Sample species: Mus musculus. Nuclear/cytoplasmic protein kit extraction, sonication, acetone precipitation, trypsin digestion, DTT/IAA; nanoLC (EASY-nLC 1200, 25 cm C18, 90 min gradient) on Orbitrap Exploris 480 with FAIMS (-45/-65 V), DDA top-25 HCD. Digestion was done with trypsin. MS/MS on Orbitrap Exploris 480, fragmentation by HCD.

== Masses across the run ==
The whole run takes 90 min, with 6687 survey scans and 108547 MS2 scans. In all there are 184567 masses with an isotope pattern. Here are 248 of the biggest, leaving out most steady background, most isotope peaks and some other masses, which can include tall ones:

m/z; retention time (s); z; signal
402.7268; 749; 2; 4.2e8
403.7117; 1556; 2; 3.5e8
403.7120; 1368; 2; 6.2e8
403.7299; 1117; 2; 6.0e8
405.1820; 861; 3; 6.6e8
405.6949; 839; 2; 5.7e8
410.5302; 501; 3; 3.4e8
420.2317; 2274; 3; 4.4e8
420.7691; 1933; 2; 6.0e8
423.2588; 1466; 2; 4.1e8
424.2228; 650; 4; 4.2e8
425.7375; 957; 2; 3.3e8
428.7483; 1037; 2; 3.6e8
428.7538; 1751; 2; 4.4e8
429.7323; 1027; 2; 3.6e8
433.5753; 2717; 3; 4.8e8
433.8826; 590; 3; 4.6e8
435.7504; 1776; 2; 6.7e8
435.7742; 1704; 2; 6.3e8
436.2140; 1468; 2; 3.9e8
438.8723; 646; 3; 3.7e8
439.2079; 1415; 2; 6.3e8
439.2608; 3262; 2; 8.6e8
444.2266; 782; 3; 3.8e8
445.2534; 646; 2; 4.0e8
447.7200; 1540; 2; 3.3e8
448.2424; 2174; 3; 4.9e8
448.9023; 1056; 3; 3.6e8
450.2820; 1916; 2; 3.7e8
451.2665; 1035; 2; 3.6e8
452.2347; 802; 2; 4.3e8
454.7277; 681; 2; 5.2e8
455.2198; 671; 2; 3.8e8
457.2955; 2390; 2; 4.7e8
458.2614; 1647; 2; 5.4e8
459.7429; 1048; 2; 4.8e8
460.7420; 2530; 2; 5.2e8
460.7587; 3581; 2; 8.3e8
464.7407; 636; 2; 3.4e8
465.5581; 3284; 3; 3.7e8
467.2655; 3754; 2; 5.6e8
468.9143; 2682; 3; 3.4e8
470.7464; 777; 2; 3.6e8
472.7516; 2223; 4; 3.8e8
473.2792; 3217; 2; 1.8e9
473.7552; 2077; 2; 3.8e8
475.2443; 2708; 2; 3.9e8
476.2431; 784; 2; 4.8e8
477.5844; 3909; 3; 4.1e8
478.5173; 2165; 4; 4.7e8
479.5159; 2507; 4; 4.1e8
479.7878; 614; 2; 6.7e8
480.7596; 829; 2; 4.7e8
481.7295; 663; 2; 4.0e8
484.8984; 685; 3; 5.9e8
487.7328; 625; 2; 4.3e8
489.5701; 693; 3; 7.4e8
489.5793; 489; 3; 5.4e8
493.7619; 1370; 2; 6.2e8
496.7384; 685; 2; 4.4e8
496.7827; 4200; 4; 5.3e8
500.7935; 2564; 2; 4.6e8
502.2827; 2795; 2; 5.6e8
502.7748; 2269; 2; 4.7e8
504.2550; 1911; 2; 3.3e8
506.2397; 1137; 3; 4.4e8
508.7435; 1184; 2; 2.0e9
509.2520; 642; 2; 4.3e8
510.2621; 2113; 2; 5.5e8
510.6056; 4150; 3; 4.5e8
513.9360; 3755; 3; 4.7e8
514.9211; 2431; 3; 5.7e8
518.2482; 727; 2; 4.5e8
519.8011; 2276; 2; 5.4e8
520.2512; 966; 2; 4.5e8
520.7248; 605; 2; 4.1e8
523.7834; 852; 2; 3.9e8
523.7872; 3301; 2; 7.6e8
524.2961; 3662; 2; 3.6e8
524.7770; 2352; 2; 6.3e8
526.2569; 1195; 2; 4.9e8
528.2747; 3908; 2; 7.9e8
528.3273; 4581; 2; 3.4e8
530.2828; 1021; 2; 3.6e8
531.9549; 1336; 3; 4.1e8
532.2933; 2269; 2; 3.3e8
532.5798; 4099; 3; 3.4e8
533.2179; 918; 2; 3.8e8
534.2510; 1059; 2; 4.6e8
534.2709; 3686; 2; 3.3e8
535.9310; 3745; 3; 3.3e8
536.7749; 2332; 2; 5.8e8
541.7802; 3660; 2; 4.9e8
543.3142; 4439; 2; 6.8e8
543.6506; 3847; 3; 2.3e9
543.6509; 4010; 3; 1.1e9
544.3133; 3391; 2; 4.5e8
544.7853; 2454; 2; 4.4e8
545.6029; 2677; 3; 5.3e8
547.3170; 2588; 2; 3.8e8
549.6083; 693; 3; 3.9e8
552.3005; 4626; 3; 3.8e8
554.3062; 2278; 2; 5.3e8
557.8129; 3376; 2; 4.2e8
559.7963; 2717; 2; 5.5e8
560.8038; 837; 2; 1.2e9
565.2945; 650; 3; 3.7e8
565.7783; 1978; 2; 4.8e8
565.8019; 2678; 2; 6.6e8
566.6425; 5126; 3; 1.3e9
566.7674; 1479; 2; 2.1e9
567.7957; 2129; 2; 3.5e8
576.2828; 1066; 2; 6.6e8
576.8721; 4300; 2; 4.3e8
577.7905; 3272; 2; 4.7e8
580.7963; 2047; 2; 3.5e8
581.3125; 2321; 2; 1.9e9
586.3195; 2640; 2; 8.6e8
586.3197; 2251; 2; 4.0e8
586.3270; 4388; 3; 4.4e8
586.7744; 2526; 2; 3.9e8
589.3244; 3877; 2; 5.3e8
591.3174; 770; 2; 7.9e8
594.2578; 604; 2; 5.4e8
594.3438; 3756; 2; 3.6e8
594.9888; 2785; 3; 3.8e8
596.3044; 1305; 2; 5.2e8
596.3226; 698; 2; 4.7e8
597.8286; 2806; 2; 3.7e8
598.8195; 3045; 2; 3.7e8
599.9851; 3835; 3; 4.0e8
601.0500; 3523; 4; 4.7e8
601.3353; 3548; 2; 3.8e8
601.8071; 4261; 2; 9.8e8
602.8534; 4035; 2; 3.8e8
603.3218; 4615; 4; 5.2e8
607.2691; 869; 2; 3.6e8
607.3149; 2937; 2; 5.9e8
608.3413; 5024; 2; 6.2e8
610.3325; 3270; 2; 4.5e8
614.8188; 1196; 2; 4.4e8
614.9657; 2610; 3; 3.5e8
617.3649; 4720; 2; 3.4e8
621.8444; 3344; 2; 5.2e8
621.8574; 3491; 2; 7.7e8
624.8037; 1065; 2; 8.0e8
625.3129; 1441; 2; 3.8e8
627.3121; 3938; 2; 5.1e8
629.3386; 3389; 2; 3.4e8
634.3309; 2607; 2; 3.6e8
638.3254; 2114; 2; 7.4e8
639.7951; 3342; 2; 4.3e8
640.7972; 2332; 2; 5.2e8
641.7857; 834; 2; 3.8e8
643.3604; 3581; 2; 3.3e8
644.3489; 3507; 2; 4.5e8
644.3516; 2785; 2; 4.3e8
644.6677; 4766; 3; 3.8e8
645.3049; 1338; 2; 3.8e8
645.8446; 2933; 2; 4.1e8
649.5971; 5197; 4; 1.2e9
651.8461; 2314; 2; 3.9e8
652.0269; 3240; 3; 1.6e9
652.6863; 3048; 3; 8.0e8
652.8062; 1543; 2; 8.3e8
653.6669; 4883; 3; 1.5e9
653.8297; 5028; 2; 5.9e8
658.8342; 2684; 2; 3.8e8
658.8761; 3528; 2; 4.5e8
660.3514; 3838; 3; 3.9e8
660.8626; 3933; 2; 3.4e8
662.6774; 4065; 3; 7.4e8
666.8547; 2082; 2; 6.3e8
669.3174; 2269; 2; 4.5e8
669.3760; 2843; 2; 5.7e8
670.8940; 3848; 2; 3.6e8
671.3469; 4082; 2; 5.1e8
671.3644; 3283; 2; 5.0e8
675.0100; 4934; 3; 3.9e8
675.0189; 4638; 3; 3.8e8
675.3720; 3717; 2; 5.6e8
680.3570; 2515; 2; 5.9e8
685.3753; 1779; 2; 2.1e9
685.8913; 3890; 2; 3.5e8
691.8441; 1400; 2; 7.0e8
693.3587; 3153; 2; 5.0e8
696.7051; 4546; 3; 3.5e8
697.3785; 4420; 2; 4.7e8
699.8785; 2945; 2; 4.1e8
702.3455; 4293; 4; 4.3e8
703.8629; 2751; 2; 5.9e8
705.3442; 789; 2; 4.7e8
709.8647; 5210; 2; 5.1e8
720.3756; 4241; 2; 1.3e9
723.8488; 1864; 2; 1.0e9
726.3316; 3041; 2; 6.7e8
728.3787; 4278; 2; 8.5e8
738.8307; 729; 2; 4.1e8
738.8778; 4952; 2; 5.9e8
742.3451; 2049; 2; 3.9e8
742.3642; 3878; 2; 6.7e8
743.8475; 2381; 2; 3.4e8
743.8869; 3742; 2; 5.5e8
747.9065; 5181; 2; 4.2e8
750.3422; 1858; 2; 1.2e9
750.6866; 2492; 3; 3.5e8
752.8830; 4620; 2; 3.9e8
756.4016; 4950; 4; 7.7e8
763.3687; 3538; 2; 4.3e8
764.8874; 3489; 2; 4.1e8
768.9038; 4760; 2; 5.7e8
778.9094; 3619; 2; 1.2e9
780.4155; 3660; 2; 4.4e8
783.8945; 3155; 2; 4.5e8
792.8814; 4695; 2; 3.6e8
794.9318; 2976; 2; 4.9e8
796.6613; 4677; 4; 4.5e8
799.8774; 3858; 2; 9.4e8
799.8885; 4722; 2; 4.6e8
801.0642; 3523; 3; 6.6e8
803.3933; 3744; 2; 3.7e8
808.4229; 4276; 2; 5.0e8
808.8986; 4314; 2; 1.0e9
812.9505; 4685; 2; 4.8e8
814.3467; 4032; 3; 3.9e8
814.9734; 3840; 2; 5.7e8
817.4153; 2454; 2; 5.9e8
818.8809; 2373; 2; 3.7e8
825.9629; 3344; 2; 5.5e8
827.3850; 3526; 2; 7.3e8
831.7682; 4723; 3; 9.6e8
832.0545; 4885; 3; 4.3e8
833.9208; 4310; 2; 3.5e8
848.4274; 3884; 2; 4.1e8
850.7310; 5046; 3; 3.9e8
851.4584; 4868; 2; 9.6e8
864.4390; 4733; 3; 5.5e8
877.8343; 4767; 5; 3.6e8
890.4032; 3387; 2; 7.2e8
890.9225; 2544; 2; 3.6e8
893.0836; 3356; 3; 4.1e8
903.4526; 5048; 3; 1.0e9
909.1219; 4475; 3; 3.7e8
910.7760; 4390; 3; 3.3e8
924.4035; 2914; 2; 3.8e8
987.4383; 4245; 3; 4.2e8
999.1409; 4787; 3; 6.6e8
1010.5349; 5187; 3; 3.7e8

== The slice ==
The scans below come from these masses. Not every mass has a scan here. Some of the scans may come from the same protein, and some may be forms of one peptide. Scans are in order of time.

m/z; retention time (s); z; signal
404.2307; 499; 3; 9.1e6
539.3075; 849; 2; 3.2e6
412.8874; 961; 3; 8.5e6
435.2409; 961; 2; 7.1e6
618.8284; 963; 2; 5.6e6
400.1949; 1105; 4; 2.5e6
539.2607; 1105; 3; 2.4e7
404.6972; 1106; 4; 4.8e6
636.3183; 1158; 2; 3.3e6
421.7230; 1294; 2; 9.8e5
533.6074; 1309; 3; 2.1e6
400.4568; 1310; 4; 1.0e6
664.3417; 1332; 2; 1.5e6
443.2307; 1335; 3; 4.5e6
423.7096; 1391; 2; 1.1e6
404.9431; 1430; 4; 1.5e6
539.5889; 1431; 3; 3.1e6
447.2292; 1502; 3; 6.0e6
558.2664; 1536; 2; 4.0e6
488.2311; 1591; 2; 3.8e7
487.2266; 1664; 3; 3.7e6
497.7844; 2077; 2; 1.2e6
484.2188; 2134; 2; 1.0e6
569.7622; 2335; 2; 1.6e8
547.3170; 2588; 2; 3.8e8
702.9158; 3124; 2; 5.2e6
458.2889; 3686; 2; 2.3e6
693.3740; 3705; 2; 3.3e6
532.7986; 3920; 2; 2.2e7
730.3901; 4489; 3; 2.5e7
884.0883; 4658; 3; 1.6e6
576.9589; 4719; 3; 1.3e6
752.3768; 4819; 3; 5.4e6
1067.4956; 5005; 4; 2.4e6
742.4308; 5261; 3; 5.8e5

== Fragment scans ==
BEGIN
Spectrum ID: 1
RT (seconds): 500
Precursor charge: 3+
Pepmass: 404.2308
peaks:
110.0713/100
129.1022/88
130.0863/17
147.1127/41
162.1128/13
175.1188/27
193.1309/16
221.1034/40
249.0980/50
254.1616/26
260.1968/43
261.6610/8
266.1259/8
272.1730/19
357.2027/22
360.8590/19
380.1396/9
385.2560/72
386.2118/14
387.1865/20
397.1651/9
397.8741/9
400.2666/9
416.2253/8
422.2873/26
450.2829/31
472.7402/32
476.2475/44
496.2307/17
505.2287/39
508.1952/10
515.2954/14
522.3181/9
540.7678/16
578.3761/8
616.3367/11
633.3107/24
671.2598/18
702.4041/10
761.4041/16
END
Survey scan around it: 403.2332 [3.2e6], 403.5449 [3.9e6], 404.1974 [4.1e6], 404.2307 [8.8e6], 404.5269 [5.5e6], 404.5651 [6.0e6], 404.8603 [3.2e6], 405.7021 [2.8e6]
Assignments: 147.1127 (y1), 260.1968 (y2), 633.3107 (y5), 761.4041 (y6), 254.1616 (b2), 450.2829 (b4), 578.3761 (b5), 476.2475 (b8^2), 129.1022 (y1-H2O), 130.0863 (y1-NH3), 422.2873 (a4), 387.1865 (KEE internal)
Putative IDs:
1. RPPVKEEDLK, probability 99%
Source protein: Musculoskeletal embryonic nuclear protein 1 (Mustn1, Q99JI1)

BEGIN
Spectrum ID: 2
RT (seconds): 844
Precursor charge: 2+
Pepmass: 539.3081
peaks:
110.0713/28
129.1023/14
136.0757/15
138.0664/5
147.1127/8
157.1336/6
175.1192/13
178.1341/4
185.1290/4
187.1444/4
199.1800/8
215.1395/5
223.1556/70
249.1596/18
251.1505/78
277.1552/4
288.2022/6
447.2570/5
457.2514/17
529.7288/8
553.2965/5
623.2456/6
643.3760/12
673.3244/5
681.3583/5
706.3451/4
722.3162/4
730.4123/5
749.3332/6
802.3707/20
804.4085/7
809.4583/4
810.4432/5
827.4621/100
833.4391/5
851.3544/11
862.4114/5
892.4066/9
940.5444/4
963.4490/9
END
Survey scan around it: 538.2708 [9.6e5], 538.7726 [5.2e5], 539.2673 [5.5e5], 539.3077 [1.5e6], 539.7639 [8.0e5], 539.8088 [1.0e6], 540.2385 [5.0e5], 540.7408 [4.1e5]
Assignments: 147.1127 (y1), 447.2570 (y4), 643.3760 (y6), 730.4123 (y7), 827.4621 (y8), 940.5444 (y9), 251.1505 (b2), 129.1023 (y1-H2O), 809.4583 (y8-H2O), 810.4432 (y8-NH3), 457.2514 (b9-H2O^2), 223.1556 (a2), 553.2965 (PSPVTA internal), 110.0713 (immonium H)
Putative IDs:
1. HLPSPVTAQK, probability 99%
Source protein: Elongation factor 2 (Eef2, P58252)

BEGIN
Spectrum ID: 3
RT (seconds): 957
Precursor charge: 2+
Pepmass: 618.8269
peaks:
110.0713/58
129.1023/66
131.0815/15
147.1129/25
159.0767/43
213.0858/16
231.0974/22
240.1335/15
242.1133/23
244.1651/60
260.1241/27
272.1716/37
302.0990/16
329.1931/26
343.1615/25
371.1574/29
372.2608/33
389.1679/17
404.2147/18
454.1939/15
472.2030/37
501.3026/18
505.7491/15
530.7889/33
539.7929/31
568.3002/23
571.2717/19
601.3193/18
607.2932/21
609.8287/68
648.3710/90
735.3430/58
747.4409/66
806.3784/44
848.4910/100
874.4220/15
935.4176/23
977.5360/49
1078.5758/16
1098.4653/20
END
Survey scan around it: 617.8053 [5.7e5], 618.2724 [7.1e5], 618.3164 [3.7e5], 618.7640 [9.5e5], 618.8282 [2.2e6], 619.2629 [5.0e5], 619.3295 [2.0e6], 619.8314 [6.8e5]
Assignments: 147.1129 (y1), 244.1651 (y2), 372.2608 (y3), 501.3026 (y4), 648.3710 (y5), 747.4409 (y6), 848.4910 (y7), 977.5360 (y8), 1078.5758 (y9), 539.7929 (y9^2), 568.3002 (y10^2), 159.0767 (b2), 260.1241 (b3), 389.1679 (b4), 129.1023 (y1-H2O), 530.7889 (y9-H2O^2), 242.1133 (b3-H2O), 371.1574 (b4-H2O), 472.2030 (b5-H2O), 571.2717 (b6-H2O), 131.0815 (a2), 609.8287 (prec-H2O^2), 213.0858 (TE-H2O internal), 231.0974 (TE internal)
Putative IDs:
1. TGTETVFEKPK, probability 99%
Source protein: Musculoskeletal embryonic nuclear protein 1 (Mustn1, Q99JI1)
Another precursor seems to contribute: DGEEAGAYDGPR [z=2] - 272.1716 (y2), 302.0990 (b3), 329.1931 (y3), 735.3430 (y7), 806.3784 (y8), 935.4176 (y9)

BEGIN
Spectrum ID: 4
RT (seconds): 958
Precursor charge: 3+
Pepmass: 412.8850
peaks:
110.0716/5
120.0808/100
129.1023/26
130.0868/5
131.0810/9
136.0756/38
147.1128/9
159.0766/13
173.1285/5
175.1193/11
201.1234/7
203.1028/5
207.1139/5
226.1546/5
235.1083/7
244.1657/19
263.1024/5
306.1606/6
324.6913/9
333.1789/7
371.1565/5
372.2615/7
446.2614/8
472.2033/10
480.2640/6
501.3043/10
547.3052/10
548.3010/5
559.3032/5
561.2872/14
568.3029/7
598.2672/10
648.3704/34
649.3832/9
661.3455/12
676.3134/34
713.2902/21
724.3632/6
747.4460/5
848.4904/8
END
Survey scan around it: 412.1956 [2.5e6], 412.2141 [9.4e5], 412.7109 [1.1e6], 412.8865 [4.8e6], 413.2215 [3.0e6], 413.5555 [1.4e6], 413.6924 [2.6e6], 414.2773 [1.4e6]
The same neutral mass as scan 3, at another charge and at about the same time. Recurring here: that scan's y1, y2, y3, y4, y5, y6, y7 and y10^2.
Assignments: 147.1128 (y1), 244.1657 (y2), 372.2615 (y3), 501.3043 (y4), 648.3704 (y5), 324.6913 (y5^2), 747.4460 (y6), 848.4904 (y7), 568.3029 (y10^2), 159.0766 (b2), 129.1023 (y1-H2O), 130.0868 (y1-NH3), 226.1546 (y2-H2O), 480.2640 (y8-H2O^2), 559.3032 (y10-H2O^2), 371.1565 (b4-H2O), 472.2033 (b5-H2O), 131.0810 (a2), 173.1285 (TV-CO internal), 201.1234 (TV internal), 120.0808 (immonium F)
Putative IDs:
1. TGTETVFEKPK, probability 90%
Source protein: Musculoskeletal embryonic nuclear protein 1 (Mustn1, Q99JI1)

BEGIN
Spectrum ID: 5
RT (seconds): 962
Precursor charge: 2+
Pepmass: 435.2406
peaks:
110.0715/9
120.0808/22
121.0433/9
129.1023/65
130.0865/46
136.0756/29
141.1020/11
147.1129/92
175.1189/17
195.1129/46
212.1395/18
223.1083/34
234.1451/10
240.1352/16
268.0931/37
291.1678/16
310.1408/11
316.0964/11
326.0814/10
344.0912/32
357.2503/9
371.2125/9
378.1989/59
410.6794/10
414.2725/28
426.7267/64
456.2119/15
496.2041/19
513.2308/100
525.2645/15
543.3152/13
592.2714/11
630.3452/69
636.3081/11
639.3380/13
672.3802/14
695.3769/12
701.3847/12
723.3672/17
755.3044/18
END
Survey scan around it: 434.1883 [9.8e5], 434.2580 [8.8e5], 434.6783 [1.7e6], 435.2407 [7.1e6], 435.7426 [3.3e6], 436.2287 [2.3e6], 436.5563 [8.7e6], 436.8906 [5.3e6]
Assignments: 147.1129 (y1), 357.2503 (y3), 414.2725 (y4), 543.3152 (y5), 371.2125 (y7^2), 456.2119 (b5), 513.2308 (b6), 723.3672 (b8), 129.1023 (y1-H2O), 130.0865 (y1-NH3), 592.2714 (b7-H2O), 695.3769 (a8), 426.7267 (prec-NH3^2)
Putative IDs:
1. AGTPEGPIK, probability 98%
Source protein: Musculoskeletal embryonic nuclear protein 1 (Mustn1, Q99JI1)

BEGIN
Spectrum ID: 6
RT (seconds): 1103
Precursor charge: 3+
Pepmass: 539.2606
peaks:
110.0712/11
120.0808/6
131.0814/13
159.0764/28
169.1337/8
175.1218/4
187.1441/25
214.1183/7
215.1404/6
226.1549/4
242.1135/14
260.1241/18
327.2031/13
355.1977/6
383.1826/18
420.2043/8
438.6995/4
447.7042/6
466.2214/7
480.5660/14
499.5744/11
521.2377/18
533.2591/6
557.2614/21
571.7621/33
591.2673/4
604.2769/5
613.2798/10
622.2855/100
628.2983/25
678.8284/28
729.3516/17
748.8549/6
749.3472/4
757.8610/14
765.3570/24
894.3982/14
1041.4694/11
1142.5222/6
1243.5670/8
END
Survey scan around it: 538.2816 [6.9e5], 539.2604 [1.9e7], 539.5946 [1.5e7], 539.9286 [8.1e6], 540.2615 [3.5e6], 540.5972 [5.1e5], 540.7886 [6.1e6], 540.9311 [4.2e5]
Assignments: 175.1218 (y1), 420.2043 (y3), 557.2614 (y4), 628.2983 (y5), 765.3570 (y6), 383.1826 (y6^2), 894.3982 (y7), 447.7042 (y7^2), 1041.4694 (y8), 521.2377 (y8^2), 1142.5222 (y9), 571.7621 (y9^2), 1243.5670 (y10), 622.2855 (y10^2), 678.8284 (y11^2), 729.3516 (y12^2), 757.8610 (y13^2), 159.0764 (b2), 260.1241 (b3), 438.6995 (y7-H2O^2), 613.2798 (y10-H2O^2), 748.8549 (y13-H2O^2), 749.3472 (y13-NH3^2), 242.1135 (b3-H2O), 355.1977 (b4-H2O), 131.0814 (a2), 533.2591 (prec-H2O^3), 187.1441 (TI-CO internal), 215.1404 (TI internal), 110.0712 (immonium H), 120.0808 (immonium F)
Putative IDs:
1. TGTITTFEHAHNMR, probability 99%
Source protein: Elongation factor 2 (Eef2, P58252)

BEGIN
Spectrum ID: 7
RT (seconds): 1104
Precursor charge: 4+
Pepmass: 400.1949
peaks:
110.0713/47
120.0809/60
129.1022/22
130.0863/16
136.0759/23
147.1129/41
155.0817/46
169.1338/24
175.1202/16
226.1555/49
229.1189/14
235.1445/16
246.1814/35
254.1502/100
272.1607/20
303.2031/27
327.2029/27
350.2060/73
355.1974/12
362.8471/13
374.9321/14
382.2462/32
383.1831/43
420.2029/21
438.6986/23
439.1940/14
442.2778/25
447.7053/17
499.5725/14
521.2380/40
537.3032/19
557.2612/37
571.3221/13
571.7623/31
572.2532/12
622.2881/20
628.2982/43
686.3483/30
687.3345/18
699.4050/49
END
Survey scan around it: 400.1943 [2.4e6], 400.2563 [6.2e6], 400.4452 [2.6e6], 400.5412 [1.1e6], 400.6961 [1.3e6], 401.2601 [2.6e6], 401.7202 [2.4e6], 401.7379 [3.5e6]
Assignments: 175.1202 (y1), 420.2029 (y3), 557.2612 (y4), 628.2982 (y5), 383.1831 (y6^2), 447.7053 (y7^2), 521.2380 (y8^2), 571.7623 (y9^2), 622.2881 (y10^2), 355.1974 (b4), 438.6986 (y7-H2O^2), 439.1940 (y7-NH3^2), 686.3483 (b7-H2O), 327.2029 (a4), 254.1502 (GTI-H2O internal), 272.1607 (GTI internal), 110.0713 (immonium H), 120.0809 (immonium F)
Putative IDs:
1. T[Dehydrated]GTITTFEHAHNMR, probability 40%
2. TGT[Dehydrated]ITTFEHAHNMR, probability 35%
3. TGTIT[Dehydrated]TFEHAHNMR, probability 10%
Source protein: Elongation factor 2 (Eef2, P58252)

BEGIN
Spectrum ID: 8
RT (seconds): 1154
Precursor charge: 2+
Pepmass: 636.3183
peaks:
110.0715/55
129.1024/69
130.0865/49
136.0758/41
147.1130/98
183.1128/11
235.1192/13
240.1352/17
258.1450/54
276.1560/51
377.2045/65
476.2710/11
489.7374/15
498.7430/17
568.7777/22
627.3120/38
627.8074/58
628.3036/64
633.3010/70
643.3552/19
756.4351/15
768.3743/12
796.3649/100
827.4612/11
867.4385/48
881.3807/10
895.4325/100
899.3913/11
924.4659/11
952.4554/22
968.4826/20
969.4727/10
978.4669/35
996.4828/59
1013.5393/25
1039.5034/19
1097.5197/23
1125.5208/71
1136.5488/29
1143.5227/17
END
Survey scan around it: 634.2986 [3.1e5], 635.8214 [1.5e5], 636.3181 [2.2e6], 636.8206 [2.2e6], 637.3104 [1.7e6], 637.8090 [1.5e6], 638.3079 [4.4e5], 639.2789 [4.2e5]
Assignments: 147.1130 (y1), 276.1560 (y2), 377.2045 (y3), 476.2710 (y4), 768.3743 (y6), 633.3010 (b5), 796.3649 (b6), 895.4325 (b7), 996.4828 (b8), 498.7430 (b8^2), 1125.5208 (b9), 129.1024 (y1-H2O), 130.0865 (y1-NH3), 258.1450 (y2-H2O), 1097.5197 (y9-H2O), 978.4669 (b8-H2O), 489.7374 (b8-H2O^2), 867.4385 (a7), 968.4826 (a8), 627.3120 (prec-H2O^2), 627.8074 (prec-NH3^2), 136.0758 (immonium Y), 628.3036 (prec-NH3^2 M+1)
Putative IDs:
1. RFEAEYVTEK, probability 99%
Source protein: Motile sperm domain-containing protein 2 (Mospd2, Q9CWP6)

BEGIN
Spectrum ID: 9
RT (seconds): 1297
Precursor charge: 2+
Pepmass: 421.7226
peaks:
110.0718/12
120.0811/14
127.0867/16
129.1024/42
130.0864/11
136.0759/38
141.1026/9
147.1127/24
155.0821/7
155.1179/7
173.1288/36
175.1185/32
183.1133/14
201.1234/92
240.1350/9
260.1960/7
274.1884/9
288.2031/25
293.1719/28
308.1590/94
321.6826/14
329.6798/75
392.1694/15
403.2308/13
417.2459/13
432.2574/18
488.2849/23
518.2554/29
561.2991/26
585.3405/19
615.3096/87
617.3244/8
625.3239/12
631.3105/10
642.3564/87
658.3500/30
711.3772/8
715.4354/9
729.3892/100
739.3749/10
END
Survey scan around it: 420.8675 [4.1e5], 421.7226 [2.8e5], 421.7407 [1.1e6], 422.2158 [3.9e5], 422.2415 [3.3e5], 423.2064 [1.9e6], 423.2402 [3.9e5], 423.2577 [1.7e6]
Assignments: 175.1185 (y1), 288.2031 (y2), 432.2574 (y4), 561.2991 (y5), 658.3500 (y6), 329.6798 (y6^2), 729.3892 (y7), 711.3772 (y7-H2O)
Putative IDs:
1. [Acetyl]-AAPEGSLR, probability 99%
Source protein: Lipase maturation factor 1 (Lmf1, Q3U3R4)

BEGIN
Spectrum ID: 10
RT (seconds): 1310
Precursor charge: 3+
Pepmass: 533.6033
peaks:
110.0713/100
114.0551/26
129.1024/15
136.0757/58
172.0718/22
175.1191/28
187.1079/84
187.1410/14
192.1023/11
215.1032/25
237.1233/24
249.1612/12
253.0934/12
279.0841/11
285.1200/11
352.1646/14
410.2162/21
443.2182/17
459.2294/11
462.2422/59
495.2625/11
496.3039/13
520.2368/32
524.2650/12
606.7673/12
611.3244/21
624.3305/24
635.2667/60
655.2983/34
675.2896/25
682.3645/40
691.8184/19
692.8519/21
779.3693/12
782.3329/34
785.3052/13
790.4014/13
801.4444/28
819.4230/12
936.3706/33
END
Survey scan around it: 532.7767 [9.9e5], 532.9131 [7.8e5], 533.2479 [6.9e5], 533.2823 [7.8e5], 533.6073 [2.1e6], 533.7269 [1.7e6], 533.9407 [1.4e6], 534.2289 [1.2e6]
Assignments: 175.1191 (y1), 496.3039 (y4), 611.3244 (y5), 682.3645 (y6), 819.4230 (y7), 410.2162 (y7^2), 624.3305 (y11^2), 692.8519 (y12^2), 462.2422 (y12^3), 495.2625 (y13^3), 215.1032 (b2), 352.1646 (b3), 459.2294 (b8^2), 187.1079 (a2), 110.0713 (immonium H)
Putative IDs:
1. DVHDVTLHADAIHR, probability 90%
Source protein: Elongation factor 2 (Eef2, P58252)

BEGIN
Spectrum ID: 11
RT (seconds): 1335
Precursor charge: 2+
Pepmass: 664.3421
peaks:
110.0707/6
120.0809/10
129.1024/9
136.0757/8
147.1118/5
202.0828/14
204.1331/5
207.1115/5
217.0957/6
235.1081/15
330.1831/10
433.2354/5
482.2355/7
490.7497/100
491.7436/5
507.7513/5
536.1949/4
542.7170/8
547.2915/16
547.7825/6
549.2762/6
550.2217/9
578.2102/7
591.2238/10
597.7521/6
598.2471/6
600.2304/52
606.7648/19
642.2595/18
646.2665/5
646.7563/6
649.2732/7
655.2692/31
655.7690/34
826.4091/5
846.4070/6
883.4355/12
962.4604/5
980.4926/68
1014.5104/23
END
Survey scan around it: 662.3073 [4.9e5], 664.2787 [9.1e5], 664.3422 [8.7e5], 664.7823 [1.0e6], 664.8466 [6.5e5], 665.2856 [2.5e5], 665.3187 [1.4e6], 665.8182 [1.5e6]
Assignments: 147.1118 (y1), 204.1331 (y2), 433.2354 (y4), 826.4091 (y8), 883.4355 (y9), 980.4926 (y10), 490.7497 (y10^2), 547.2915 (y11^2), 235.1081 (b2), 129.1024 (y1-H2O), 482.2355 (y10-NH3^2), 217.0957 (b2-H2O), 330.1831 (b3-H2O), 207.1115 (a2), 110.0707 (immonium H), 120.0809 (immonium F)
Putative IDs:
1. FSLPGGQHATQGK, probability 99%
Source protein: Lipase maturation factor 1 (Lmf1, Q3U3R4)

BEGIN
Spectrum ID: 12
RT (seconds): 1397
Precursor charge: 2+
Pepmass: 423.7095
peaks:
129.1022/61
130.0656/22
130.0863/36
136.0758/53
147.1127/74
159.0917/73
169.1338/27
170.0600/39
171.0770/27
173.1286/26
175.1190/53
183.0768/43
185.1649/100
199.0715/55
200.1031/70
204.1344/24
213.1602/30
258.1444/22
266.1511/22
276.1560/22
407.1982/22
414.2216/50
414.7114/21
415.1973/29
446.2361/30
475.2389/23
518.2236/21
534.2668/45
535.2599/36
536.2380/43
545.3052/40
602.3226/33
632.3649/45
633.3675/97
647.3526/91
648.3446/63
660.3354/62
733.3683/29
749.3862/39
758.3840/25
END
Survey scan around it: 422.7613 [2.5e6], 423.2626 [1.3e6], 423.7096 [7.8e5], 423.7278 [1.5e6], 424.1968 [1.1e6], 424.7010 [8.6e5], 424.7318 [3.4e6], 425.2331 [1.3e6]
Assignments: 175.1190 (y1), 446.2361 (y4), 545.3052 (y5), 660.3354 (y6), 414.7114 (prec-H2O^2), 415.1973 (prec-NH3^2), 159.0917 (immonium W)
Putative IDs:
1. WDVAEAR, probability 80%
Source protein: Elongation factor 2 (Eef2, P58252), if the peptide is right

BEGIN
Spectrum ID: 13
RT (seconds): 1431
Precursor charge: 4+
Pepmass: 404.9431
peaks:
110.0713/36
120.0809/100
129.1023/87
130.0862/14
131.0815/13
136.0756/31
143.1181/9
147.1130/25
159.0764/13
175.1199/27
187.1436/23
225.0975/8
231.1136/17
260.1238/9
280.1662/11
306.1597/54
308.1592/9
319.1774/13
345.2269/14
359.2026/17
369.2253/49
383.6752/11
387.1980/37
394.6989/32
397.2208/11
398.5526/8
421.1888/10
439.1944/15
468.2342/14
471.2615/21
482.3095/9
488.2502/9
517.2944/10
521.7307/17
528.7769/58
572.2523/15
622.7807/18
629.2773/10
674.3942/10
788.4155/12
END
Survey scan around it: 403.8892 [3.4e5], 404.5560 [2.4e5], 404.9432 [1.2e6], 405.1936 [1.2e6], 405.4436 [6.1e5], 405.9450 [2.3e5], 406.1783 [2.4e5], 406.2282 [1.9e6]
Relative to scan 6, this peptide measures about 0.98 Da heavier. Recurring here: that scan's b2, b3 and y1. Moved by the same mass, divided by the ion's charge: that scan's y3 to 421.1888, y5 to 629.2773, y6^2 to 383.6752, y8^2 to 521.7307, y9^2 to 572.2523.
Assignments: 175.1199 (y1), 306.1597 (y2), 421.1888 (y3), 629.2773 (y5), 383.6752 (y6^2), 521.7307 (y8^2), 572.2523 (y9^2), 622.7807 (y10^2), 159.0764 (b2), 260.1238 (b3), 439.1944 (y7-H2O^2), 131.0815 (a2), 110.0713 (immonium H), 120.0809 (immonium F)
Putative IDs:
1. TGTITTFEHAHN[Deamidated]MR, probability 99%
Source protein: Elongation factor 2 (Eef2, P58252)

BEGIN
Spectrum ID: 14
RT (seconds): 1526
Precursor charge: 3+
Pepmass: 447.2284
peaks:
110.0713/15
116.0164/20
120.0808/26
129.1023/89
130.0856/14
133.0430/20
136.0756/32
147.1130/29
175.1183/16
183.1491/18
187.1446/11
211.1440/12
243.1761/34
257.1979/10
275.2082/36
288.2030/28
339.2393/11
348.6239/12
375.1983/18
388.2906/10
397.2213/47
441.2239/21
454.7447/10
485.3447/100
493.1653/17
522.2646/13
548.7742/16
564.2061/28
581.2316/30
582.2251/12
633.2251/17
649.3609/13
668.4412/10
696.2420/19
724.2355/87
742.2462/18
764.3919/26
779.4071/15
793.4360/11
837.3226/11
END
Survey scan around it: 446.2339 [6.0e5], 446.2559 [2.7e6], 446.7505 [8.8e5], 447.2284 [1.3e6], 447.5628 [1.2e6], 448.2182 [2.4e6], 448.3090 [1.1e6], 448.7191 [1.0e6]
Assignments: 147.1130 (y1), 275.2082 (y2), 388.2906 (y3), 485.3447 (y4), 243.1761 (y4^2), 742.2462 (b6), 129.1023 (y1-H2O), 130.0856 (y1-NH3), 257.1979 (y2-H2O), 493.1653 (b4-H2O), 564.2061 (b5-H2O), 724.2355 (b6-H2O), 837.3226 (b7-H2O), 441.2239 (prec-H2O^3), 183.1491 (IP-CO internal), 211.1440 (IP internal), 339.2393 (PIK internal), 110.0713 (immonium H), 133.0430 (immonium C(cam))
Putative IDs:
1. EEDHAC[Carbamidomethyl]IPIKK, probability 99%
Source protein: Elongation factor 2 (Eef2, P58252)

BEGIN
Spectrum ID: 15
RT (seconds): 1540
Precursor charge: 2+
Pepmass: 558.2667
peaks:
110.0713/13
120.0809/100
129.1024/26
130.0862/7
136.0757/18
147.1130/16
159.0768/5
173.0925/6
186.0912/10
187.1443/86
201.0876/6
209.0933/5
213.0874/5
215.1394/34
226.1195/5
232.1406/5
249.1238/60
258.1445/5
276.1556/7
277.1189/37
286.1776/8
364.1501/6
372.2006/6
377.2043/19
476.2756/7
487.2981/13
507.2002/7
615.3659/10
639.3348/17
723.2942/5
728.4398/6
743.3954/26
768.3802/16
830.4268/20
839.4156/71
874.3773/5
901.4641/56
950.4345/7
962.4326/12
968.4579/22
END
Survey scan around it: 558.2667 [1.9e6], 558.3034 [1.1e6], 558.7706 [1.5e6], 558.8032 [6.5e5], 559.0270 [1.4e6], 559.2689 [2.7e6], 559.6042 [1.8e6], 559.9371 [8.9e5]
Compared with scan 8, the neutral mass is about 156.10 Da lighter. Shared peaks include scan 8's y1, y2, y3, y4 and y6.
Assignments: 147.1130 (y1), 276.1556 (y2), 377.2043 (y3), 476.2756 (y4), 639.3348 (y5), 768.3802 (y6), 839.4156 (y7), 968.4579 (y8), 277.1189 (b2), 129.1024 (y1-H2O), 130.0862 (y1-NH3), 258.1445 (y2-H2O), 249.1238 (a2), 173.0925 (EA-CO internal), 201.0876 (EA internal), 364.1501 (AEY internal), 120.0809 (immonium F), 136.0757 (immonium Y)
Putative IDs:
1. FEAEYVTEK, probability 99%
Source protein: Motile sperm domain-containing protein 2 (Mospd2, Q9CWP6)
Another precursor seems to contribute: TLASPEQLEK [z=2] - 215.1394 (b2), 286.1776 (b3), 743.3954 (y6), 830.4268 (y7), 901.4641 (y8)

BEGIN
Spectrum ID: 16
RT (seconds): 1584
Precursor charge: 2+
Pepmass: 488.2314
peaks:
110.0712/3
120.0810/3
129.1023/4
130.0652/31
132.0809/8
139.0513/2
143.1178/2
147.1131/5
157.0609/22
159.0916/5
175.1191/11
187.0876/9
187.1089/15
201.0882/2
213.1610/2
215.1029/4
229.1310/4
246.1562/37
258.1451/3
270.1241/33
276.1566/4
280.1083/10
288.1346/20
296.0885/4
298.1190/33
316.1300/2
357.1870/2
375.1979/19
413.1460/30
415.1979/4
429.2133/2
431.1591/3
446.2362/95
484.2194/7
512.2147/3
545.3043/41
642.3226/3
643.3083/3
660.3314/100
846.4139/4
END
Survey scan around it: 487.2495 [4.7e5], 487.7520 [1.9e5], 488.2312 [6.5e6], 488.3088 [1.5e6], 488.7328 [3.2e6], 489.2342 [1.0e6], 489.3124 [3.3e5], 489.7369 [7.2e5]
Assignments: 175.1191 (y1), 246.1562 (y2), 375.1979 (y3), 446.2362 (y4), 545.3043 (y5), 660.3314 (y6), 846.4139 (y7), 316.1300 (b2), 431.1591 (b3), 229.1310 (y2-NH3), 357.1870 (y3-H2O), 429.2133 (y4-NH3), 642.3226 (y6-H2O), 643.3083 (y6-NH3), 415.1979 (y7-NH3^2), 298.1190 (b2-H2O), 413.1460 (b3-H2O), 512.2147 (b4-H2O), 288.1346 (a2), 187.1089 (DV-CO internal), 201.0882 (AE internal), 215.1029 (DV internal), 159.0916 (immonium W)
Putative IDs:
1. EWDVAEAR, probability 99%
Source protein: Elongation factor 2 (Eef2, P58252)

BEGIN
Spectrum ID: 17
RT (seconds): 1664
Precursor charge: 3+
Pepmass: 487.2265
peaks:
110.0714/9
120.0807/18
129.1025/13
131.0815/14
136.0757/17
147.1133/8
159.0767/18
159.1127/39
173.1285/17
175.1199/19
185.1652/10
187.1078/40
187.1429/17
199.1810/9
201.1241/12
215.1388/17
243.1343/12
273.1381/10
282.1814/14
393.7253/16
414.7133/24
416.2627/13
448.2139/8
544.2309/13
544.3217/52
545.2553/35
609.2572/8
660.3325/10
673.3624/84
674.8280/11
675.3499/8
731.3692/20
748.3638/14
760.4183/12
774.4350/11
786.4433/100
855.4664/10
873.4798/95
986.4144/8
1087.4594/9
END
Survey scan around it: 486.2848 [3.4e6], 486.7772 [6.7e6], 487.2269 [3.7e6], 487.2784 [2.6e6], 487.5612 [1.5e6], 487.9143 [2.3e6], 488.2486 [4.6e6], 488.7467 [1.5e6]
Compared with scan 6, the neutral mass is about 156.10 Da lighter. Recurring here: that scan's b2. Moved by the same mass, divided by the ion's charge: scan 6's y6 to 609.2572 (y5 here), y9 to 986.4144 (y8 here), y10 to 1087.4594 (y9 here), y10^2 to 544.2309 (y9^2 here).
Assignments: 609.2572 (y5), 986.4144 (y8), 1087.4594 (y9), 544.2309 (y9^2), 159.0767 (b2), 131.0815 (a2), 110.0714 (immonium H), 120.0807 (immonium F)
Putative IDs:
1. TGTITTFEHAHNM, probability 80%
Source protein: Elongation factor 2 (Eef2, P58252), if the peptide is right

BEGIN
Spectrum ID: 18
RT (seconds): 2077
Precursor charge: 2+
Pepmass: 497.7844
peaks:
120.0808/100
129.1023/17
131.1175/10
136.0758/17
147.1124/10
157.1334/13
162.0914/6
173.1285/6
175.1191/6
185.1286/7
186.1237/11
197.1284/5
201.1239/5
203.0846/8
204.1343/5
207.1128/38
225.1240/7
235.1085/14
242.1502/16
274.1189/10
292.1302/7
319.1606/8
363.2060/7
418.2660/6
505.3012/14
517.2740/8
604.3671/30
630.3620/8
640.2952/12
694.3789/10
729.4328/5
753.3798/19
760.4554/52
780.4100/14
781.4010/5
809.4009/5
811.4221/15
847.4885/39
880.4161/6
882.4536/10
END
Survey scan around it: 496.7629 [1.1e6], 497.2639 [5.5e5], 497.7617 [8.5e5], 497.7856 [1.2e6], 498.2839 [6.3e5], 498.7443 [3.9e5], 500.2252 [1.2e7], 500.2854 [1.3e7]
Assignments: 147.1124 (y1), 418.2660 (y4), 505.3012 (y5), 604.3671 (y6), 760.4554 (y8), 847.4885 (y9), 235.1085 (b2), 292.1302 (b3), 129.1023 (y1-H2O), 274.1189 (b3-H2O), 207.1128 (a2), 120.0808 (immonium F)
Putative IDs:
1. FSGVVSTGLK, probability 98%
Source protein: Elongation factor 2 (Eef2, P58252)

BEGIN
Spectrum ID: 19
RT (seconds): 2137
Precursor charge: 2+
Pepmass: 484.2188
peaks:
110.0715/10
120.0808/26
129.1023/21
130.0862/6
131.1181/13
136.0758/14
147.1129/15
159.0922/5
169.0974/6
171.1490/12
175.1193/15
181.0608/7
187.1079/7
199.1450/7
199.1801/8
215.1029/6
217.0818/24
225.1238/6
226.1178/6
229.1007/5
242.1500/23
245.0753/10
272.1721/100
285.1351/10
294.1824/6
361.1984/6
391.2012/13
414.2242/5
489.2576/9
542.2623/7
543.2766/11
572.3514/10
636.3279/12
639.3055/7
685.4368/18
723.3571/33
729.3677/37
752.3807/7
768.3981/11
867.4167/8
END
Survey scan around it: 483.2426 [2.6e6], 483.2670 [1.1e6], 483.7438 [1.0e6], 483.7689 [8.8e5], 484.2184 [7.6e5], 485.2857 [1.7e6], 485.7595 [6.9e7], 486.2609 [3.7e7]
Assignments: 175.1193 (y1), 361.1984 (y2), 489.2576 (y3), 636.3279 (y4), 723.3571 (y5), 245.0753 (b2), 217.0818 (a2), 120.0808 (immonium F), 159.0922 (immonium W)
Putative IDs:
1. DESFQWR, probability 99%
Source protein: Motile sperm domain-containing protein 2 (Mospd2, Q9CWP6)

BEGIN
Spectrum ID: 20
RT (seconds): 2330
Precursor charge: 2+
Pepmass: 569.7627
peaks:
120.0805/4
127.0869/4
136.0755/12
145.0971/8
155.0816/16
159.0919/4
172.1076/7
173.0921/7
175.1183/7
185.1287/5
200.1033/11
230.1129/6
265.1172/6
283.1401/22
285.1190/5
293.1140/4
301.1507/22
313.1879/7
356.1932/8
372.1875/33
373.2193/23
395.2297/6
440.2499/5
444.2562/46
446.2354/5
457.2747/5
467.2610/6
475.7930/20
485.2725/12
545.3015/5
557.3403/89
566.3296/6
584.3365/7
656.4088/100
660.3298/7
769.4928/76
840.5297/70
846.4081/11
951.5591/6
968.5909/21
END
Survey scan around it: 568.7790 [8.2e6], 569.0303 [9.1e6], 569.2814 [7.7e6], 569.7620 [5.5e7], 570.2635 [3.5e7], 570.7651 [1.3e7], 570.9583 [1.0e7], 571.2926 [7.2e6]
Compared with scan 16, the neutral mass is about 163.06 Da heavier. Recurring here: that scan's y1, y4, y5, y6 and y7.
Assignments: 175.1183 (y1), 446.2354 (y4), 545.3015 (y5), 660.3298 (y6), 846.4081 (y7), 293.1140 (b2), 265.1172 (a2), 136.0755 (immonium Y), 159.0919 (immonium W)
Putative IDs:
1. YEWDVAEAR, probability 90%
Source protein: Elongation factor 2 (Eef2, P58252)

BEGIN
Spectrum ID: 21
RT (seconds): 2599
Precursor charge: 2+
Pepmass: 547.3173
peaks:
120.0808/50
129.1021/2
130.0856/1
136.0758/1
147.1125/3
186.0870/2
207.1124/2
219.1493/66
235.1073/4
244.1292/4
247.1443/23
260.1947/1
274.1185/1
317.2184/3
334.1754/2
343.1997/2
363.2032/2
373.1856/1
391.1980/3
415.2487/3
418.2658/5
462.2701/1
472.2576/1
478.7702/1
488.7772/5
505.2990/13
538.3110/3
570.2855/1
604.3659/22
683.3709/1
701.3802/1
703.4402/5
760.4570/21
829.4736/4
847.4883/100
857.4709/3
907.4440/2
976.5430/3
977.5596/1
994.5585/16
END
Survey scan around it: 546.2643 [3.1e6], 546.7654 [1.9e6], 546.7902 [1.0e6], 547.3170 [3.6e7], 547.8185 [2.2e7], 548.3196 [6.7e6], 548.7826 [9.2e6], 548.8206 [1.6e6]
Against scan 18, this peptide measures about 99.07 Da heavier. Recurring here: scan 18's y1, y4, y5, y6, y8 and y9. Moved by the same mass: scan 18's b2 to 334.1754 (b3 here), b3 to 391.1980 (b4 here).
Assignments: 147.1125 (y1), 260.1947 (y2), 317.2184 (y3), 418.2658 (y4), 505.2990 (y5), 604.3659 (y6), 703.4402 (y7), 760.4570 (y8), 847.4883 (y9), 994.5585 (y10), 247.1443 (b2), 334.1754 (b3), 391.1980 (b4), 129.1021 (y1-H2O), 130.0856 (y1-NH3), 829.4736 (y9-H2O), 976.5430 (y10-H2O), 488.7772 (y10-H2O^2), 373.1856 (b4-H2O), 472.2576 (b5-H2O), 219.1493 (a2), 363.2032 (a4), 538.3110 (prec-H2O^2), 207.1124 (FS-CO internal), 235.1073 (FS internal), 244.1292 (SGV internal), 343.1997 (SGVV internal), 120.0808 (immonium F)
Putative IDs:
1. VFSGVVSTGLK, probability 99%
Source protein: Elongation factor 2 (Eef2, P58252)

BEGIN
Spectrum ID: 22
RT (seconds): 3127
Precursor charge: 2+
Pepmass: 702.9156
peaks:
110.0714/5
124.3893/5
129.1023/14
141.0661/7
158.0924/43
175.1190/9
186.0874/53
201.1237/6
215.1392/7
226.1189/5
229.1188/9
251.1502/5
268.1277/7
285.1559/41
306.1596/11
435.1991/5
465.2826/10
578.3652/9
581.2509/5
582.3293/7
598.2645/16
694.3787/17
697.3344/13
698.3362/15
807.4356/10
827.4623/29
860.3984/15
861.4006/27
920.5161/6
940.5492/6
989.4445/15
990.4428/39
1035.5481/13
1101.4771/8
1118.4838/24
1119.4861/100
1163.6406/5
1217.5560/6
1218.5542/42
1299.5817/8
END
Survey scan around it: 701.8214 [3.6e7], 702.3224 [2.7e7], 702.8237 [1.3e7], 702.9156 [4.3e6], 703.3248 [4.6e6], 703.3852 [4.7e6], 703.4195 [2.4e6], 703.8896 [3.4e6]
Compared with scan 2, this peptide measures about 327.22 Da heavier. Recurring here: scan 2's y8 and y9. Shifted by that mass: scan 2's b2 to 578.3652 (b5 here).
Assignments: 827.4623 (y8), 940.5492 (y9), 215.1392 (b2), 465.2826 (b4), 578.3652 (b5), 129.1023 (y1-H2O), 110.0714 (immonium H)
Putative IDs:
1. ITIHLPSPVTAQK, probability 55%
Source protein: Elongation factor 2 (Eef2, P58252), if the peptide is right

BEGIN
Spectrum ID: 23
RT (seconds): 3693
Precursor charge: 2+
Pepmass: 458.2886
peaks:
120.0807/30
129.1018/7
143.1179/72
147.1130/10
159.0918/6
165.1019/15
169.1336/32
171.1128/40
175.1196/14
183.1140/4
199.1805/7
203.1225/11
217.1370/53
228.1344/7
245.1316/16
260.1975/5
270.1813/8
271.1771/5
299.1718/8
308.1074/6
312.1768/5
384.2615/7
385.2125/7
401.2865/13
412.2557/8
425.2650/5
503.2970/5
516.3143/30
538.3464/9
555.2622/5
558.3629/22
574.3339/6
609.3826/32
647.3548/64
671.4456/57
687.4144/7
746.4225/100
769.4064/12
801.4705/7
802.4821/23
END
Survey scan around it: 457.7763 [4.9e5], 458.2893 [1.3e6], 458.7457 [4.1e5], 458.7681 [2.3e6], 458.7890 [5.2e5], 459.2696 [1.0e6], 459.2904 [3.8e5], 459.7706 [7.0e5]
Assignments: 147.1130 (y1), 260.1975 (y2), 558.3629 (y6), 671.4456 (y7), 802.4821 (y8), 245.1316 (b2), 129.1018 (y1-H2O), 217.1370 (a2), 299.1718 (LGAG internal)
Putative IDs:
1. IMLGAGLIK, probability 99%
Source protein: Lipase maturation factor 1 (Lmf1, Q3U3R4)

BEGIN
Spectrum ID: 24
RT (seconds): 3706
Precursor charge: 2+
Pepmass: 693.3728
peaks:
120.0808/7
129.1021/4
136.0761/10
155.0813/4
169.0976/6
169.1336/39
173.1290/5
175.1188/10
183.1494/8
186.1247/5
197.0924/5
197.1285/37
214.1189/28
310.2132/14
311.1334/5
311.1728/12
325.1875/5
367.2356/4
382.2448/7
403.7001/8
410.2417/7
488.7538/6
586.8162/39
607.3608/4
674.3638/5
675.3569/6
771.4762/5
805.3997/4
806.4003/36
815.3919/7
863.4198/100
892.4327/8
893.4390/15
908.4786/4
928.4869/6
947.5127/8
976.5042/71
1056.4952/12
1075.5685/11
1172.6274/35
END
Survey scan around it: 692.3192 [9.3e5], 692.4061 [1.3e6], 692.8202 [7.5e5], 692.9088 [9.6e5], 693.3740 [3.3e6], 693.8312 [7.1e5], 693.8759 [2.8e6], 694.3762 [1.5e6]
Assignments: 175.1188 (y1), 806.4003 (y6), 403.7001 (y6^2), 863.4198 (y7), 976.5042 (y8), 488.7538 (y8^2), 1075.5685 (y9), 1172.6274 (y10), 586.8162 (y10^2), 214.1189 (b2), 311.1728 (b3), 410.2417 (b4), 197.0924 (b2-NH3), 186.1247 (a2), 382.2448 (a4), 155.0813 (GP internal), 169.1336 (PV-CO internal), 197.1285 (PV internal), 310.2132 (PVL internal), 367.2356 (PVLG internal), 120.0808 (immonium F)
Putative IDs:
1. VNPVLGPQMFQR, probability 99%
Source protein: Importin-11 (Ipo11, Q8K2V6)

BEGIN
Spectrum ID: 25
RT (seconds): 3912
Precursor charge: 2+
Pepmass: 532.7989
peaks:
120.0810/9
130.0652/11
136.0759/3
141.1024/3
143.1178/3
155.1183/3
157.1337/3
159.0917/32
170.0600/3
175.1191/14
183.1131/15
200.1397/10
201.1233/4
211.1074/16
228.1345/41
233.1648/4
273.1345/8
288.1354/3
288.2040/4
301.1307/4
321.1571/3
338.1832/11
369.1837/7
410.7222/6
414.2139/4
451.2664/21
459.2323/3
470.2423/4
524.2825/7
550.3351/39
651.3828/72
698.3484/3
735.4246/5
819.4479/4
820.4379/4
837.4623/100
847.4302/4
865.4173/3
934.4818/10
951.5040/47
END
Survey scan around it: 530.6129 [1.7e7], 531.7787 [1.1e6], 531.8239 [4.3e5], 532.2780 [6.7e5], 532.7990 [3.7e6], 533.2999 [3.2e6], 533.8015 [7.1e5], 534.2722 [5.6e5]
Assignments: 175.1191 (y1), 338.1832 (y2), 451.2664 (y3), 550.3351 (y4), 651.3828 (y5), 837.4623 (y6), 951.5040 (y7), 228.1345 (b2), 414.2139 (b3), 321.1571 (y2-NH3), 819.4479 (y6-H2O), 820.4379 (y6-NH3), 410.7222 (y6-NH3^2), 934.4818 (y7-NH3), 211.1074 (b2-NH3), 200.1397 (a2), 524.2825 (prec-NH3^2), 183.1131 (TV-H2O internal), 201.1233 (TV internal), 273.1345 (NW-CO internal), 288.1354 (WT internal), 301.1307 (NW internal), 136.0759 (immonium Y), 159.0917 (immonium W)
Putative IDs:
1. INWTVLYR, probability 99%
Source protein: Large ribosomal subunit protein eL24 (Rpl24, Q8BP67)

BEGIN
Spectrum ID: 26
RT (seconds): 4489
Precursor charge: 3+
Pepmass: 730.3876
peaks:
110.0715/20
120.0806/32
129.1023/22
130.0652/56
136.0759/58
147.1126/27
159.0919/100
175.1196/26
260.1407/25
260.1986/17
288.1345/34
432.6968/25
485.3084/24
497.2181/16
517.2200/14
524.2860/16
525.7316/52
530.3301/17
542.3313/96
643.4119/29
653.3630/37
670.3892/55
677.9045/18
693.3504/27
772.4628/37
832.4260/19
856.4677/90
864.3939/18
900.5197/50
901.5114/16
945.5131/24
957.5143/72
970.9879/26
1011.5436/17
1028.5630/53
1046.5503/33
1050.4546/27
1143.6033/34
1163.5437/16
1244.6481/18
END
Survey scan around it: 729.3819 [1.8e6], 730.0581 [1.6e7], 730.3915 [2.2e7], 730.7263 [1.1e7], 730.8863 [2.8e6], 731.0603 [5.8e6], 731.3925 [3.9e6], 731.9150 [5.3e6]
Assignments: 147.1126 (y1), 260.1986 (y2), 485.3084 (y5), 542.3313 (y6), 670.3892 (y7), 856.4677 (y8), 957.5143 (y9), 1143.6033 (y10), 1244.6481 (y11), 832.4260 (b7), 945.5131 (b8), 1046.5503 (b9), 129.1023 (y1-H2O), 653.3630 (y7-NH3), 260.1407 (TW-CO internal), 288.1345 (TW internal), 136.0759 (immonium Y), 159.0919 (immonium W)
Putative IDs:
1. YPNKLDTITWTWQGPGALK, probability 99%
Source protein: Lysophosphatidylcholine acyltransferase 1 (Lpcat1, Q3TFD2)

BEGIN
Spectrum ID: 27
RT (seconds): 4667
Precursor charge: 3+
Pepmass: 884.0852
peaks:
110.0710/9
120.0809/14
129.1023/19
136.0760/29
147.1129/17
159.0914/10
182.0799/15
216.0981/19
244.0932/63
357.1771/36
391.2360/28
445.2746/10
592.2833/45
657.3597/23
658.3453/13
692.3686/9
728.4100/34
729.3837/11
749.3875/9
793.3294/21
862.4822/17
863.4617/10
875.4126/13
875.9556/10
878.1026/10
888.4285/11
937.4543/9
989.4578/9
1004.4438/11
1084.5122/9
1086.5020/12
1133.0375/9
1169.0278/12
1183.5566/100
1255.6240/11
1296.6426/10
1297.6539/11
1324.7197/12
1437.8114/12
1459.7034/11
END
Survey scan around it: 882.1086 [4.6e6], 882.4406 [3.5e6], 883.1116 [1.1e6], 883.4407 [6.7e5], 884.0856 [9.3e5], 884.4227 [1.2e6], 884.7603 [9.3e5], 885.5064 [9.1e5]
Assignments: 147.1129 (y1), 391.2360 (y3), 989.4578 (y9), 1086.5020 (y10), 1183.5566 (y11), 592.2833 (y11^2), 1296.6426 (y12), 1459.7034 (y13), 937.4543 (y17^2), 244.0932 (b2), 357.1771 (b3), 129.1023 (y1-H2O), 216.0981 (a2), 110.0710 (immonium H), 120.0809 (immonium F), 136.0760 (immonium Y), 1297.6539 (y12 M+1)
Putative IDs:
1. NEIQEYVSVEYLPPHMGGTDPFK, probability 90%
Source protein: Motile sperm domain-containing protein 2 (Mospd2, Q9CWP6)

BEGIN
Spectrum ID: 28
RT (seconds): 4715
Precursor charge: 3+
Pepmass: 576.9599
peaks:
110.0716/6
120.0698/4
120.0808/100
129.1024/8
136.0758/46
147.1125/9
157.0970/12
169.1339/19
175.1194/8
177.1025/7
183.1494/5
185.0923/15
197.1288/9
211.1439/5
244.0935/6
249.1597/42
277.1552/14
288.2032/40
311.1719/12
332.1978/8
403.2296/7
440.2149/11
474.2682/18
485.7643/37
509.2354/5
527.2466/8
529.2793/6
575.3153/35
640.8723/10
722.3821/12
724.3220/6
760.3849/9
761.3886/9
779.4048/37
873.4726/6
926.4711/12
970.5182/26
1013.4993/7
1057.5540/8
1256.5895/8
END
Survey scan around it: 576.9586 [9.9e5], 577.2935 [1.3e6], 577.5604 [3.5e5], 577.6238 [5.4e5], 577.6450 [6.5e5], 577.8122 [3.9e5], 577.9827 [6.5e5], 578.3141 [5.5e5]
Assignments: 175.1194 (y1), 288.2032 (y2), 403.2296 (y3), 474.2682 (y4), 575.3153 (y5), 722.3821 (y6), 779.4048 (y7), 926.4711 (y8), 1013.4993 (y9), 1256.5895 (y11), 277.1552 (b2), 761.3886 (y7-H2O), 249.1597 (a2), 169.1339 (PV-CO internal), 183.1494 (LP-CO internal), 197.1288 (PV internal), 211.1439 (LP internal), 244.0935 (NE internal), 311.1719 (PVN internal), 440.2149 (PVNE internal), 527.2466 (PVNES internal), 120.0808 (immonium F), 136.0758 (immonium Y)
Putative IDs:
1. YLPVNESFGFTADLR, probability 99%
Source protein: Elongation factor 2 (Eef2, P58252)

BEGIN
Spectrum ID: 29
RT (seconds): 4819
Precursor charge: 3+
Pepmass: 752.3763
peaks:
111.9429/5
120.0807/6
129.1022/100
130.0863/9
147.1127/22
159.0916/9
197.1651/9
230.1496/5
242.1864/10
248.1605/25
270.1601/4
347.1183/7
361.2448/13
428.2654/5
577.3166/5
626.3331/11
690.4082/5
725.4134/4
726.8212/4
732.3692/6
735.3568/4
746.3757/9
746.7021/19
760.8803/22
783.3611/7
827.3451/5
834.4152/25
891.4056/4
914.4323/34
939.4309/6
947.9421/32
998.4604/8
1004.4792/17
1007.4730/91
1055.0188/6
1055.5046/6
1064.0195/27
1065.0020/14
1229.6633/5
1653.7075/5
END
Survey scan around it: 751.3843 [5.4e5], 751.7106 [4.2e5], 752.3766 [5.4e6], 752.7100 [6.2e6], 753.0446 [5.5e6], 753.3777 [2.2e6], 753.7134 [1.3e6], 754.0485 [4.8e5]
Assignments: 147.1127 (y1), 248.1605 (y2), 361.2448 (y3), 577.3166 (y5), 690.4082 (y6), 1229.6633 (y12), 732.3692 (y14^2), 760.8803 (y15^2), 834.4152 (y16^2), 914.4323 (y17^2), 1007.4730 (y18^2), 1064.0195 (y19^2), 242.1864 (b2), 428.2654 (b3), 735.3568 (b5), 726.8212 (b13^2), 783.3611 (b14^2), 947.9421 (b17^2), 1004.4792 (b18^2), 1055.0188 (b19^2), 129.1022 (y1-H2O), 130.0863 (y1-NH3), 230.1496 (y2-H2O), 998.4604 (y18-H2O^2), 1055.5046 (y19-NH3^2), 939.4309 (b17-NH3^2), 746.3757 (prec-H2O^3), 746.7021 (prec-NH3^3), 347.1183 (WC[Carbamidomethyl] internal), 120.0807 (immonium F), 159.0916 (immonium W)
Putative IDs:
1. KIWC[Carbamidomethyl]FGPDGTGPNILTDITK with a sodium ion in place of a proton (+21.982 Da) (unlocalised), probability 90%
Source protein: Elongation factor 2 (Eef2, P58252)

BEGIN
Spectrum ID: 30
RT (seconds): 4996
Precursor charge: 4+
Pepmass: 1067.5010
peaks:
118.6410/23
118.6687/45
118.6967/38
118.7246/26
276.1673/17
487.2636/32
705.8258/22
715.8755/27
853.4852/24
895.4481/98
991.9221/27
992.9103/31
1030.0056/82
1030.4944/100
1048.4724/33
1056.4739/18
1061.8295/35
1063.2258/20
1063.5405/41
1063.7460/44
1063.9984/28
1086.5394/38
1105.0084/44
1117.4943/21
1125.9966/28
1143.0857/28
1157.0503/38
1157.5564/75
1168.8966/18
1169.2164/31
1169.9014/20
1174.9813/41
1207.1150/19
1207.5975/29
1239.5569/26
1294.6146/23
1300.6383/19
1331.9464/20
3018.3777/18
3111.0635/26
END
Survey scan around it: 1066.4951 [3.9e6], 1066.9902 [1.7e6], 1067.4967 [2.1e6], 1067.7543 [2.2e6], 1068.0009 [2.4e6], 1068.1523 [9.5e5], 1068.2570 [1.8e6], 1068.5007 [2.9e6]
Assignments: 276.1673 (y2), 715.8755 (y13^2), 895.4481 (y16^2), 1030.0056 (y19^2), 1086.5394 (y20^2), 1143.0857 (y21^2), 1207.1150 (y22^2), 1168.8966 (y30^3), 991.9221 (b17^2), 1048.4724 (b18^2), 1105.0084 (b19^2), 1239.5569 (b22^2)
Putative IDs:
1. SNTGGQAFPQC[Carbamidomethyl]VFDHWQILPGDPFDNSSRPSQVVAETR, carrying a sodium ion in place of a proton (+21.982 Da) at an undetermined site, probability 40%
Source protein: Elongation factor 2 (Eef2, P58252), if the peptide is right

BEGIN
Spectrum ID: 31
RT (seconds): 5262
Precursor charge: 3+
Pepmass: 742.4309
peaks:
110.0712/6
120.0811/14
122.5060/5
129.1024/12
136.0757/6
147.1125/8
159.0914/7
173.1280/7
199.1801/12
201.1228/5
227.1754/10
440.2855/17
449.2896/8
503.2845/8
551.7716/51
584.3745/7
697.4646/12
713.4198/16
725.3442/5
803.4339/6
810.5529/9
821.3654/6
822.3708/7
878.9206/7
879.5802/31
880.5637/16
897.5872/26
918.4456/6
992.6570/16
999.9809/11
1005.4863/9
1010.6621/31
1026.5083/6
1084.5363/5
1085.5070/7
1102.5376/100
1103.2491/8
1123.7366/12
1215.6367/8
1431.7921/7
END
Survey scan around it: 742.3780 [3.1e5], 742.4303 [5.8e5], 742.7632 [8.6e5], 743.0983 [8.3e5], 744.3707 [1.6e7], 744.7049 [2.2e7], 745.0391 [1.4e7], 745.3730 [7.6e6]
Assignments: 147.1125 (y1), 503.2845 (y4), 803.4339 (y7), 918.4456 (y8), 1005.4863 (y9), 1102.5376 (y10), 551.7716 (y10^2), 1215.6367 (y11), 584.3745 (b6), 697.4646 (b7), 810.5529 (b8), 897.5872 (b9), 449.2896 (b9^2), 1010.6621 (b10), 1123.7366 (b11), 129.1024 (y1-H2O), 1084.5363 (y10-H2O), 1085.5070 (y10-NH3), 879.5802 (b9-H2O), 880.5637 (b9-NH3), 440.2855 (b9-H2O^2), 992.6570 (b10-H2O), 173.1280 (LS-CO internal), 199.1801 (LL-CO internal), 201.1228 (LS internal), 227.1754 (LL internal)
Putative IDs:
1. KLSALALLSLLPSDNSVIQDK, probability 99%
Source protein: Importin-11 (Ipo11, Q8K2V6)

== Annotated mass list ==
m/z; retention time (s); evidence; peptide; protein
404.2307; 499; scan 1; RPPVKEEDLK; Mustn1
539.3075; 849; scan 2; HLPSPVTAQK; Eef2
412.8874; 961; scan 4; TGTETVFEKPK; Mustn1
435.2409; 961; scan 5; AGTPEGPIK; Mustn1
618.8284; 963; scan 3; TGTETVFEKPK; Mustn1
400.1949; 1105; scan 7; T[Dehydrated]GTITTFEHAHNMR (site uncertain); Eef2
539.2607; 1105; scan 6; TGTITTFEHAHNMR; Eef2
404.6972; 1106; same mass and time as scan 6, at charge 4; TGTITTFEHAHNMR; Eef2
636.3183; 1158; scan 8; RFEAEYVTEK; Mospd2
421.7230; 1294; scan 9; [Acetyl]-AAPEGSLR; Lmf1
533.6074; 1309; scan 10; DVHDVTLHADAIHR; Eef2
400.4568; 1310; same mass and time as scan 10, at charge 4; DVHDVTLHADAIHR; Eef2
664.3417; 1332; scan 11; FSLPGGQHATQGK; Lmf1
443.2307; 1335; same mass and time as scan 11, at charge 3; FSLPGGQHATQGK; Lmf1
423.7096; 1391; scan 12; WDVAEAR (uncertain); Eef2, if the peptide is right
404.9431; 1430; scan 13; TGTITTFEHAHN[Deamidated]MR; Eef2
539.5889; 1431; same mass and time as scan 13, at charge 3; TGTITTFEHAHN[Deamidated]MR; Eef2
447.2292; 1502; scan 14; EEDHAC[Carbamidomethyl]IPIKK; Eef2
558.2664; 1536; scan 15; FEAEYVTEK; Mospd2
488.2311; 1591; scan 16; EWDVAEAR; Eef2
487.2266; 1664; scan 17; TGTITTFEHAHNM (uncertain); Eef2, if the peptide is right
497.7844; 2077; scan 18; FSGVVSTGLK; Eef2
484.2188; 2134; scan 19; DESFQWR; Mospd2
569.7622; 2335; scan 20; YEWDVAEAR; Eef2
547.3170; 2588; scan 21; VFSGVVSTGLK; Eef2
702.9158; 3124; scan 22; ITIHLPSPVTAQK (uncertain); Eef2, if the peptide is right
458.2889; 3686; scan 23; IMLGAGLIK; Lmf1
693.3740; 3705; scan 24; VNPVLGPQMFQR; Ipo11
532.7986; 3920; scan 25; INWTVLYR; Rpl24
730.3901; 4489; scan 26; YPNKLDTITWTWQGPGALK; Lpcat1
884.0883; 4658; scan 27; NEIQEYVSVEYLPPHMGGTDPFK; Mospd2
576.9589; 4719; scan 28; YLPVNESFGFTADLR; Eef2
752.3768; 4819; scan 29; KIWC[Carbamidomethyl]FGPDGTGPNILTDITK plus a sodium ion in place of a proton (+21.982 Da), site not determined; Eef2
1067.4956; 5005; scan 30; SNTGGQAFPQC[Carbamidomethyl]VFDHWQILPGDPFDNSSRPSQVVAETR and a sodium ion in place of a proton (+21.982 Da), position not fixed by the fragments (only a guess); Eef2, if the peptide is right
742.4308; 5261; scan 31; KLSALALLSLLPSDNSVIQDK; Ipo11

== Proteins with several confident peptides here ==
- Scans 1, 3, 4 and 5: 3 peptides of Musculoskeletal embryonic nuclear protein 1 (Mustn1, Q99JI1). These scans cover residues 4-12, 15-24 and 63-73 of its 82 residues.
- Scans 2, 6, 7, 10, 13, 14, 16, 18, 20, 21, 28 and 29: 10 peptides of Elongation factor 2 (Eef2, P58252). These scans cover residues 357-366, 416-426, 482-495, 562-572, 639-667, 703-716 and 787-801 of its 858 residues. Scans 12, 17, 22 and 30 may belong here too.
- Scans 8, 15, 19 and 27: 4 peptides of Motile sperm domain-containing protein 2 (Mospd2, Q9CWP6). These scans cover residues 19-28, 66-72 and 216-238 of its 518 residues.
- Scans 9, 11 and 23: 3 peptides of Lipase maturation factor 1 (Lmf1, Q3U3R4). These scans cover residues 9-16, 217-225 and 523-535 of its 574 residues.
- Scans 24 and 31: 2 peptides of Importin-11 (Ipo11, Q8K2V6). These scans cover residues 758-769 and 846-866 of its 975 residues.